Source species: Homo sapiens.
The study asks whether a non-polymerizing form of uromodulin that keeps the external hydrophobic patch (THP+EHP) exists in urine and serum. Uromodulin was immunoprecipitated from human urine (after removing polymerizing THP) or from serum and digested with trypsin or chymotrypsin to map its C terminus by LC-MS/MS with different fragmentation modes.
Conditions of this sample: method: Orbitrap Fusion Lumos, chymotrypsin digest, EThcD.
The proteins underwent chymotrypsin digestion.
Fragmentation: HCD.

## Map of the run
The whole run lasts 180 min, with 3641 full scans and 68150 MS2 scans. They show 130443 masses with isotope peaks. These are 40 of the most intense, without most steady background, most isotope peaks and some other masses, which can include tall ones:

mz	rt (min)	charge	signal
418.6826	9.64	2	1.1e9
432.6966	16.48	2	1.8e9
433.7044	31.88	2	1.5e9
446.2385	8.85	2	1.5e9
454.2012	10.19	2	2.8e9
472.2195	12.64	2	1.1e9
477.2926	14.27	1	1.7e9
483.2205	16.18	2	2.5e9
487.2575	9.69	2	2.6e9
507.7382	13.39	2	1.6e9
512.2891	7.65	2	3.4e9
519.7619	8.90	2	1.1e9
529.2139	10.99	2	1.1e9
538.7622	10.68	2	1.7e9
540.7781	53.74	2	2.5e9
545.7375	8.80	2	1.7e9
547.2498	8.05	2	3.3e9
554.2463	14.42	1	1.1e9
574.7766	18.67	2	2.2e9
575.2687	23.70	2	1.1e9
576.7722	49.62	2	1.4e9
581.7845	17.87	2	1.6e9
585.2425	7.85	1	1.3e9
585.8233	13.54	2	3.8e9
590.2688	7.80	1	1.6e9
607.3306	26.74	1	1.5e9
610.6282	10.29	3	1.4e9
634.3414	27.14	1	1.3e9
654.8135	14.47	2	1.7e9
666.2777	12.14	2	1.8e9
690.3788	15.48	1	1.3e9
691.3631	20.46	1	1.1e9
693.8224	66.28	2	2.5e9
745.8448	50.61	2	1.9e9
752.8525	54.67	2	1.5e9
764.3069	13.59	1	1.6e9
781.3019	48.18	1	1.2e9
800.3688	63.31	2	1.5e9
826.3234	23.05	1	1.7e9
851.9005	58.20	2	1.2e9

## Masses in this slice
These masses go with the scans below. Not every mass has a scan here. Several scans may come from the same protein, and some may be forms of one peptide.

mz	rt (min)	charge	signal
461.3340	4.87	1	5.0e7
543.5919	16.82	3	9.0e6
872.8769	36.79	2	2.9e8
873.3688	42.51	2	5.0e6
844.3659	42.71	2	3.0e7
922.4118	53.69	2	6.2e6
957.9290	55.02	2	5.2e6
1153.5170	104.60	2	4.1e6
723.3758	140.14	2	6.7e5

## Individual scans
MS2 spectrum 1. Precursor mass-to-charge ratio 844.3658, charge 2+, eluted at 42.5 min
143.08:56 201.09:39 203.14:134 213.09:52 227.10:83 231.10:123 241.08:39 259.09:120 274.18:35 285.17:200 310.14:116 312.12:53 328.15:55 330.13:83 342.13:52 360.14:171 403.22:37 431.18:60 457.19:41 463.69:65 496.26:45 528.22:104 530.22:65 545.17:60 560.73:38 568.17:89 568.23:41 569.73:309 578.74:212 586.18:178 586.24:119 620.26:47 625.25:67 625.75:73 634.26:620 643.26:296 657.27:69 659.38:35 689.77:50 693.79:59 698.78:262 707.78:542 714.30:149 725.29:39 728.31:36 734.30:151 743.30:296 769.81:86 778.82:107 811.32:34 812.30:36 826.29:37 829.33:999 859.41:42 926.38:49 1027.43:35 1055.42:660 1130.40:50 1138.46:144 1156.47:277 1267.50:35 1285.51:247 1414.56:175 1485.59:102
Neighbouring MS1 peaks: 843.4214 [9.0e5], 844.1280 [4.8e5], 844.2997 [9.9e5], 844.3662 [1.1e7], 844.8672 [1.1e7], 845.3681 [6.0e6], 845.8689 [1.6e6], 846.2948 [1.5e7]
Top hit: RQPNCDDPETEEAAL - 0.99
Fragment matches: 203.14 -> y2 | 274.18 -> y3 | 403.22 -> y4 | 859.41 -> y8 | 285.17 -> b2 | 496.26 -> b4 | 714.30 -> b6 | 829.33 -> b7 | 926.38 -> b8 | 463.69 -> b8++ | 1055.42 -> b9 | 528.22 -> b9++ | 1156.47 -> b10 | 578.74 -> b10++ | 1285.51 -> b11 | 643.26 -> b11++ | 1414.56 -> b12 | 707.78 -> b12++ | 1485.59 -> b13 | 743.30 -> b13++ | 778.82 -> b14++ | 811.32 -> b7-H2O | 812.30 -> b7-NH3 | 1138.46 -> b10-H2O | 569.73 -> b10-H2O++ | 1267.50 -> b11-H2O | 634.26 -> b11-H2O++ | 698.78 -> b12-H2O++ | 734.30 -> b13-H2O++ | 769.81 -> b14-H2O++ | 1027.43 -> a9 | 143.08 -> int. AA | 201.09 -> int. EA | 213.09 -> int. DP | 227.10 -> int. PE | 231.10 -> int. ET | 241.08 -> int. EE-H2O | 259.09 -> int. EE | 310.14 -> int. PET-H2O | 312.12 -> int. EEA-H2O | 328.15 -> int. PET | 330.13 -> int. EEA | 342.13 -> int. DPE | 360.14 -> int. ETE | 431.18 -> int. TEEA | 457.19 -> int. PETE | 545.17 -> int. PNCDD | 586.24 -> int. PETEE | 657.27 -> int. PETEEA

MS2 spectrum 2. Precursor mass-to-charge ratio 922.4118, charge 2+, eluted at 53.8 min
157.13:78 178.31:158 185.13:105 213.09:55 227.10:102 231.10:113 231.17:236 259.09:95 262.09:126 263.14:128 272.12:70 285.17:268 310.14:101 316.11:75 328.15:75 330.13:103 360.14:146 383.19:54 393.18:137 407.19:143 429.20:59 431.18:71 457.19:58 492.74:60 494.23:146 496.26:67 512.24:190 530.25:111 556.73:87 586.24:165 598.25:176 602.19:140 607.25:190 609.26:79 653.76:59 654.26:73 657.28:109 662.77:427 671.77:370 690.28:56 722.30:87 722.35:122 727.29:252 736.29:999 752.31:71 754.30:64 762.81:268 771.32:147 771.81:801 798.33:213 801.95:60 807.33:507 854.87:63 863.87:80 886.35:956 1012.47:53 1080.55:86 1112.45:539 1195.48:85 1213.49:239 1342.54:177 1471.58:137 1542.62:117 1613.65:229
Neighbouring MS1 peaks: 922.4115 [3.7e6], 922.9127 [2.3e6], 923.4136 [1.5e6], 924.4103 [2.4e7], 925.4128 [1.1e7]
Top hit: RQPNC(cam)DDPETEEAALV - 0.99
Fragment matches: 231.17 -> y2 | 285.17 -> b2 | 496.26 -> b4 | 771.32 -> b6 | 886.35 -> b7 | 1112.45 -> b9 | 556.73 -> b9++ | 1213.49 -> b10 | 607.25 -> b10++ | 1342.54 -> b11 | 671.77 -> b11++ | 1471.58 -> b12 | 736.29 -> b12++ | 1542.62 -> b13 | 771.81 -> b13++ | 1613.65 -> b14 | 807.33 -> b14++ | 863.87 -> b15++ | 754.30 -> b6-NH3 | 1195.48 -> b10-H2O | 598.25 -> b10-H2O++ | 662.77 -> b11-H2O++ | 727.29 -> b12-H2O++ | 762.81 -> b13-H2O++ | 798.33 -> b14-H2O++ | 854.87 -> b15-H2O++ | 157.13 -> int. AL-CO | 185.13 -> int. AL | 213.09 -> int. DP | 227.10 -> int. PE | 231.10 -> int. ET | 259.09 -> int. EE | 272.12 -> int. EAA | 310.14 -> int. PET-H2O | 328.15 -> int. PET | 330.13 -> int. EEA | 360.14 -> int. ETE | 431.18 -> int. TEEA | 457.19 -> int. PETE | 586.24 -> int. PETEE | 602.19 -> int. PNC(cam)DD | 657.28 -> int. PETEEA

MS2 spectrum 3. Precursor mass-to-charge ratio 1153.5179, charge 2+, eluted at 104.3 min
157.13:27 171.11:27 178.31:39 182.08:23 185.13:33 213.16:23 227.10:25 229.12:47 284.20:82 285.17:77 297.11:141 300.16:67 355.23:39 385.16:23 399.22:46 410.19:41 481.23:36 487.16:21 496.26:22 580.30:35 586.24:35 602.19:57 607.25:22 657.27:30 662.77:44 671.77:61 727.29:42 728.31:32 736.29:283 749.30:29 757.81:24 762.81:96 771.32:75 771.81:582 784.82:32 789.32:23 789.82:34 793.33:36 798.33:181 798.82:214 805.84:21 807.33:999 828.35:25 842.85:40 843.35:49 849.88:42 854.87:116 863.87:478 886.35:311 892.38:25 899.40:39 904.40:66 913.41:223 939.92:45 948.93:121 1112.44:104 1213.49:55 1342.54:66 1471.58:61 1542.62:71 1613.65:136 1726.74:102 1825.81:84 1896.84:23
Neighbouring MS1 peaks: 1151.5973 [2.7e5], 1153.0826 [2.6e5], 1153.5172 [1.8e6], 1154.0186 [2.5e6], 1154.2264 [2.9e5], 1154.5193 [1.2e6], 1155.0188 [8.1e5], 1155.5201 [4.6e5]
Relative to scan 2, this peptide measures about 462.21 Da heavier. Shared peaks include that scan's b11++, b12, b12++, b13, b13++, b14, b14++ and b15++.
Top hit: RQPNC(cam)DDPETEEAALVAIDY - 0.99
Fragment matches: 182.08 -> y1 | 297.11 -> y2 | 410.19 -> y3 | 481.23 -> y4 | 580.30 -> y5 | 285.17 -> b2 | 496.26 -> b4 | 771.32 -> b6 | 886.35 -> b7 | 1112.44 -> b9 | 1213.49 -> b10 | 607.25 -> b10++ | 1342.54 -> b11 | 671.77 -> b11++ | 1471.58 -> b12 | 736.29 -> b12++ | 1542.62 -> b13 | 771.81 -> b13++ | 1613.65 -> b14 | 807.33 -> b14++ | 1726.74 -> b15 | 863.87 -> b15++ | 1825.81 -> b16 | 913.41 -> b16++ | 1896.84 -> b17 | 948.93 -> b17++ | 662.77 -> b11-H2O++ | 727.29 -> b12-H2O++ | 762.81 -> b13-H2O++ | 798.33 -> b14-H2O++ | 798.82 -> b14-NH3++ | 854.87 -> b15-H2O++ | 904.40 -> b16-H2O++ | 939.92 -> b17-H2O++ | 157.13 -> int. AL-CO | 171.11 -> int. VA | 185.13 -> int. AL | 213.16 -> int. LV | 227.10 -> int. PE | 229.12 -> int. ID | 284.20 -> int. ALV | 300.16 -> int. AID | 355.23 -> int. AALV | 399.22 -> int. VAID | 487.16 -> int. PNC(cam)D | 586.24 -> int. PETEE | 602.19 -> int. PNC(cam)DD | 657.27 -> int. PETEEA

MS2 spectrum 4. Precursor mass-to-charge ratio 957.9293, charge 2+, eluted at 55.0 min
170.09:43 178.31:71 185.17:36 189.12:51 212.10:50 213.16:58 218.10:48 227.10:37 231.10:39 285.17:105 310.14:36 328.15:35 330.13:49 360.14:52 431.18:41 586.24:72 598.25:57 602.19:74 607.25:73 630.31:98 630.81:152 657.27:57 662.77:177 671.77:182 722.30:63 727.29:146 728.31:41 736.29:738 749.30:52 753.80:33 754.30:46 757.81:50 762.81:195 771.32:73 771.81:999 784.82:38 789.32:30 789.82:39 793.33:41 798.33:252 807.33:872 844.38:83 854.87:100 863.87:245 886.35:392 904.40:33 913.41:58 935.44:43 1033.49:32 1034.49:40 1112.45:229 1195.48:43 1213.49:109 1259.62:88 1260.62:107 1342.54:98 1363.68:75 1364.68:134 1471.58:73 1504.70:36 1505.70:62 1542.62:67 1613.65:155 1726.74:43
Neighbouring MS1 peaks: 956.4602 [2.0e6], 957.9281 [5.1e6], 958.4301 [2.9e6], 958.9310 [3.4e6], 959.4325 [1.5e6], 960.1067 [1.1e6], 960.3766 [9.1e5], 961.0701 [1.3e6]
Compared with scan 2, the neutral mass is about 71.04 Da heavier. The peaks in common include scan 2's b11++, b12, b12++, b13, b13++, b14, b14++ and b15++.
Top hit: RQPNC(cam)DDPETEEAALVA - 0.99
Fragment matches: 189.12 -> y2 | 285.17 -> b2 | 771.32 -> b6 | 886.35 -> b7 | 1112.45 -> b9 | 1213.49 -> b10 | 607.25 -> b10++ | 1342.54 -> b11 | 671.77 -> b11++ | 1471.58 -> b12 | 736.29 -> b12++ | 1542.62 -> b13 | 771.81 -> b13++ | 1613.65 -> b14 | 807.33 -> b14++ | 1726.74 -> b15 | 863.87 -> b15++ | 913.41 -> b16++ | 754.30 -> b6-NH3 | 1195.48 -> b10-H2O | 598.25 -> b10-H2O++ | 662.77 -> b11-H2O++ | 727.29 -> b12-H2O++ | 762.81 -> b13-H2O++ | 798.33 -> b14-H2O++ | 854.87 -> b15-H2O++ | 904.40 -> b16-H2O++ | 185.17 -> int. LV-CO | 212.10 -> int. PN | 213.16 -> int. LV | 227.10 -> int. PE | 231.10 -> int. ET | 310.14 -> int. PET-H2O | 328.15 -> int. PET | 330.13 -> int. EEA | 360.14 -> int. ETE | 431.18 -> int. TEEA | 586.24 -> int. PETEE | 602.19 -> int. PNC(cam)DD | 657.27 -> int. PETEEA

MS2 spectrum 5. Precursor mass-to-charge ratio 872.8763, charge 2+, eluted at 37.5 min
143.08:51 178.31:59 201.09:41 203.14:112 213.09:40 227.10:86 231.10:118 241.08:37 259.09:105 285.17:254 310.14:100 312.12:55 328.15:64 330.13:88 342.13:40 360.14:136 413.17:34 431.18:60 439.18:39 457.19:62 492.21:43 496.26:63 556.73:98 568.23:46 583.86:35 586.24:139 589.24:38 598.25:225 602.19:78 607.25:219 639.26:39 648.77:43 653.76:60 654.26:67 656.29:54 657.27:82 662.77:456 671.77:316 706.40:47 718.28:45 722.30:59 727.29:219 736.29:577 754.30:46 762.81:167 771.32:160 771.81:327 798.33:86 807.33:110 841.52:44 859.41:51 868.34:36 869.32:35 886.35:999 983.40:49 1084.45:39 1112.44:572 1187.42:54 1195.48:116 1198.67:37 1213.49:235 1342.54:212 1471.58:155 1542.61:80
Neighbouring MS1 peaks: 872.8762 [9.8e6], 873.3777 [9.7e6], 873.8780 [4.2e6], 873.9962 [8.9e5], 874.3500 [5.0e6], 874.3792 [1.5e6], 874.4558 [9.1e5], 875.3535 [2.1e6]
Compared with scan 1, this peptide measures about 57.02 Da heavier. Recurring here: that scan's b2, b4, y2 and y8. Shifted by that mass, divided by the ion's charge: scan 1's b6 to 771.32, b7 to 886.35, b8 to 983.40, b8++ to 492.21, b9 to 1112.44.
Top hit: RQPNC(cam)DDPETEEAAL - 0.99
Fragment matches: 203.14 -> y2 | 859.41 -> y8 | 285.17 -> b2 | 496.26 -> b4 | 656.29 -> b5 | 771.32 -> b6 | 886.35 -> b7 | 983.40 -> b8 | 492.21 -> b8++ | 1112.44 -> b9 | 556.73 -> b9++ | 1213.49 -> b10 | 607.25 -> b10++ | 1342.54 -> b11 | 671.77 -> b11++ | 1471.58 -> b12 | 736.29 -> b12++ | 1542.61 -> b13 | 771.81 -> b13++ | 807.33 -> b14++ | 639.26 -> b5-NH3 | 754.30 -> b6-NH3 | 868.34 -> b7-H2O | 869.32 -> b7-NH3 | 1195.48 -> b10-H2O | 598.25 -> b10-H2O++ | 662.77 -> b11-H2O++ | 727.29 -> b12-H2O++ | 762.81 -> b13-H2O++ | 798.33 -> b14-H2O++ | 1084.45 -> a9 | 143.08 -> int. AA | 201.09 -> int. EA | 213.09 -> int. DP | 227.10 -> int. PE | 231.10 -> int. ET | 241.08 -> int. EE-H2O | 259.09 -> int. EE | 310.14 -> int. PET-H2O | 312.12 -> int. EEA-H2O | 328.15 -> int. PET | 330.13 -> int. EEA | 342.13 -> int. DPE | 360.14 -> int. ETE | 431.18 -> int. TEEA | 457.19 -> int. PETE | 586.24 -> int. PETEE | 602.19 -> int. PNC(cam)DD | 657.27 -> int. PETEEA

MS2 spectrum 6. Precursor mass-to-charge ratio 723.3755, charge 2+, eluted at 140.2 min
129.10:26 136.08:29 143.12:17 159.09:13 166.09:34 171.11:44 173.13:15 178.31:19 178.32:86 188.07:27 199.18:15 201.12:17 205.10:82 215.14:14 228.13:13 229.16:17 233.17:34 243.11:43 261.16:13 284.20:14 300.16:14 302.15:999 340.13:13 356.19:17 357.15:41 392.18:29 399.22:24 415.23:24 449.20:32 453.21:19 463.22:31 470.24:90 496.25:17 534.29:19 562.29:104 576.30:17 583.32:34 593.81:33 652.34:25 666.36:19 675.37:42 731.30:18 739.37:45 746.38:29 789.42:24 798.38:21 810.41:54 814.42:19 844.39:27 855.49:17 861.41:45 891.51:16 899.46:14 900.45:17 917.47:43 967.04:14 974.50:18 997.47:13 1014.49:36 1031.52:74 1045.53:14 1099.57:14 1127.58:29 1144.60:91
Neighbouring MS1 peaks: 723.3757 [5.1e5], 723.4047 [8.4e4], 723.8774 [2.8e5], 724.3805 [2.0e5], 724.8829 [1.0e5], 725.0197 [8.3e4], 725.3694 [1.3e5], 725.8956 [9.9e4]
Top hit: VAIDYINQNLPW - 0.99
Fragment matches: 205.10 -> y1 | 302.15 -> y2 | 415.23 -> y3 | 171.11 -> b2 | 284.20 -> b3 | 399.22 -> b4 | 562.29 -> b5 | 675.37 -> b6 | 789.42 -> b7 | 917.47 -> b8 | 1031.52 -> b9 | 1144.60 -> b10 | 899.46 -> b8-H2O | 900.45 -> b8-NH3 | 1014.49 -> b9-NH3 | 1127.58 -> b10-NH3 | 143.12 -> a2 | 534.29 -> a5 | 228.13 -> int. IN | 243.11 -> int. NQ | 300.16 -> int. AID | 356.19 -> int. INQ | 357.15 -> int. NQN | 392.18 -> int. IDY | 463.22 -> int. AIDY | 470.24 -> int. INQN | 136.08 -> imm Y | 159.09 -> imm W

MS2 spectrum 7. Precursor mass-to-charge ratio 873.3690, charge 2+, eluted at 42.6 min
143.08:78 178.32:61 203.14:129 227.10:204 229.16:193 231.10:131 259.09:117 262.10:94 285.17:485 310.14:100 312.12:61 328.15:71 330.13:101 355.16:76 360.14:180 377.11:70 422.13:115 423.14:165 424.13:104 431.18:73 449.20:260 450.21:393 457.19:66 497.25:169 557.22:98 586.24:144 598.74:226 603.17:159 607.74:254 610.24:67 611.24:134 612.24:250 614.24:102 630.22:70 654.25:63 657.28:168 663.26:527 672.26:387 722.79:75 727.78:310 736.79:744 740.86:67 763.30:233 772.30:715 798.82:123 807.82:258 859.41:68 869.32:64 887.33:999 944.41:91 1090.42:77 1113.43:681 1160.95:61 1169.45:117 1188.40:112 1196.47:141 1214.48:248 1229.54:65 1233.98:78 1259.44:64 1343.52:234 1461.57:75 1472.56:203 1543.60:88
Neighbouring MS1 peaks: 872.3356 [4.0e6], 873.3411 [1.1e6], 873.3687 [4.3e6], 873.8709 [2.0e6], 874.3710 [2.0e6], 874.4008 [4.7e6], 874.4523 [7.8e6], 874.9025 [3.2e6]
Against scan 5, the neutral mass is about 0.99 Da heavier. Shared peaks include scan 5's b2, y2 and y8. Shifted by that mass: that scan's b4 to 497.25, b5 to 657.28, b6 to 772.30, b7 to 887.33, b9 to 1113.43.
Top hit: RQPN(deam)C(cam)DDPETEEAAL - 0.98
Fragment matches: 203.14 -> y2 | 859.41 -> y8 | 1461.57 -> y13 | 285.17 -> b2 | 497.25 -> b4 | 657.28 -> b5 | 772.30 -> b6 | 887.33 -> b7 | 1113.43 -> b9 | 557.22 -> b9++ | 1214.48 -> b10 | 607.74 -> b10++ | 1343.52 -> b11 | 672.26 -> b11++ | 1472.56 -> b12 | 736.79 -> b12++ | 1543.60 -> b13 | 807.82 -> b14++ | 869.32 -> b7-H2O | 1196.47 -> b10-H2O | 598.74 -> b10-H2O++ | 663.26 -> b11-H2O++ | 727.78 -> b12-H2O++ | 763.30 -> b13-H2O++ | 798.82 -> b14-H2O++ | 143.08 -> int. AA | 227.10 -> int. PE | 231.10 -> int. ET | 259.09 -> int. EE | 310.14 -> int. PET-H2O | 312.12 -> int. EEA-H2O | 328.15 -> int. PET | 330.13 -> int. EEA | 360.14 -> int. ETE | 431.18 -> int. TEEA | 457.19 -> int. PETE | 586.24 -> int. PETEE | 603.17 -> int. PN(deam)C(cam)DD

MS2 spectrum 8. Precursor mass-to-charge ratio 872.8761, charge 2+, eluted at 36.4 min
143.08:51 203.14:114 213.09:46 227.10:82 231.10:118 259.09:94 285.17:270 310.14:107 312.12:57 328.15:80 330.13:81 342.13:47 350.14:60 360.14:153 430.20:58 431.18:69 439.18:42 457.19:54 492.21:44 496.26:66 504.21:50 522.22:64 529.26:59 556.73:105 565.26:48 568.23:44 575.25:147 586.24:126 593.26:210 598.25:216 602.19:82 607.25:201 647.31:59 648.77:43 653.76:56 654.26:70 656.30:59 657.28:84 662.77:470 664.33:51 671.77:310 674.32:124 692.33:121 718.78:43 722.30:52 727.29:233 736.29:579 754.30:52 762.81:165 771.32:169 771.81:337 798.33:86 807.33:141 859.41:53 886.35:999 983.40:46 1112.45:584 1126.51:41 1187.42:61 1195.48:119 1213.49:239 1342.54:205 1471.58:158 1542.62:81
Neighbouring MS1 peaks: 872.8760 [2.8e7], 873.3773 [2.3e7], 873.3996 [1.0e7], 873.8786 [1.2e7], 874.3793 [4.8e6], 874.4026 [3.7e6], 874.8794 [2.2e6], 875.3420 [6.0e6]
The same precursor as scan 5. Shared peaks include scan 5's b11++, b12, b12++, b13, b13++, b14++, y2 and y8.
Top hit: RQPNC(cam)DDPETEEAAL - 0.99
Fragment matches: 203.14 -> y2 | 859.41 -> y8 | 285.17 -> b2 | 496.26 -> b4 | 656.30 -> b5 | 771.32 -> b6 | 886.35 -> b7 | 983.40 -> b8 | 492.21 -> b8++ | 1112.45 -> b9 | 556.73 -> b9++ | 1213.49 -> b10 | 607.25 -> b10++ | 1342.54 -> b11 | 671.77 -> b11++ | 1471.58 -> b12 | 736.29 -> b12++ | 1542.62 -> b13 | 771.81 -> b13++ | 807.33 -> b14++ | 754.30 -> b6-NH3 | 1195.48 -> b10-H2O | 598.25 -> b10-H2O++ | 662.77 -> b11-H2O++ | 727.29 -> b12-H2O++ | 762.81 -> b13-H2O++ | 798.33 -> b14-H2O++ | 143.08 -> int. AA | 213.09 -> int. DP | 227.10 -> int. PE | 231.10 -> int. ET | 259.09 -> int. EE | 310.14 -> int. PET-H2O | 312.12 -> int. EEA-H2O | 328.15 -> int. PET | 330.13 -> int. EEA | 342.13 -> int. DPE | 360.14 -> int. ETE | 431.18 -> int. TEEA | 457.19 -> int. PETE | 586.24 -> int. PETEE | 602.19 -> int. PNC(cam)DD | 657.28 -> int. PETEEA

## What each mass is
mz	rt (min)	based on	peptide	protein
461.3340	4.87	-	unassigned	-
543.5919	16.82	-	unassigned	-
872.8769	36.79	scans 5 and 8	RQPNC(cam)DDPETEEAAL	AHSG
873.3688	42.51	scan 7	RQPN(deam)C(cam)DDPETEEAAL	AHSG
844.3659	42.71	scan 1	RQPNCDDPETEEAAL	AHSG
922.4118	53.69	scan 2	RQPNC(cam)DDPETEEAALV	AHSG
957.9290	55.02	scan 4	RQPNC(cam)DDPETEEAALVA	AHSG
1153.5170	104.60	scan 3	RQPNC(cam)DDPETEEAALVAIDY	AHSG
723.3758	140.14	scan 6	VAIDYINQNLPW	AHSG

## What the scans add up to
- Scans 1, 2, 3, 4, 5, 6, 7 and 8: 5 peptides of Alpha-2-HS-glycoprotein (AHSG, P02765). These scans cover residues 28-54 of its 367 residues.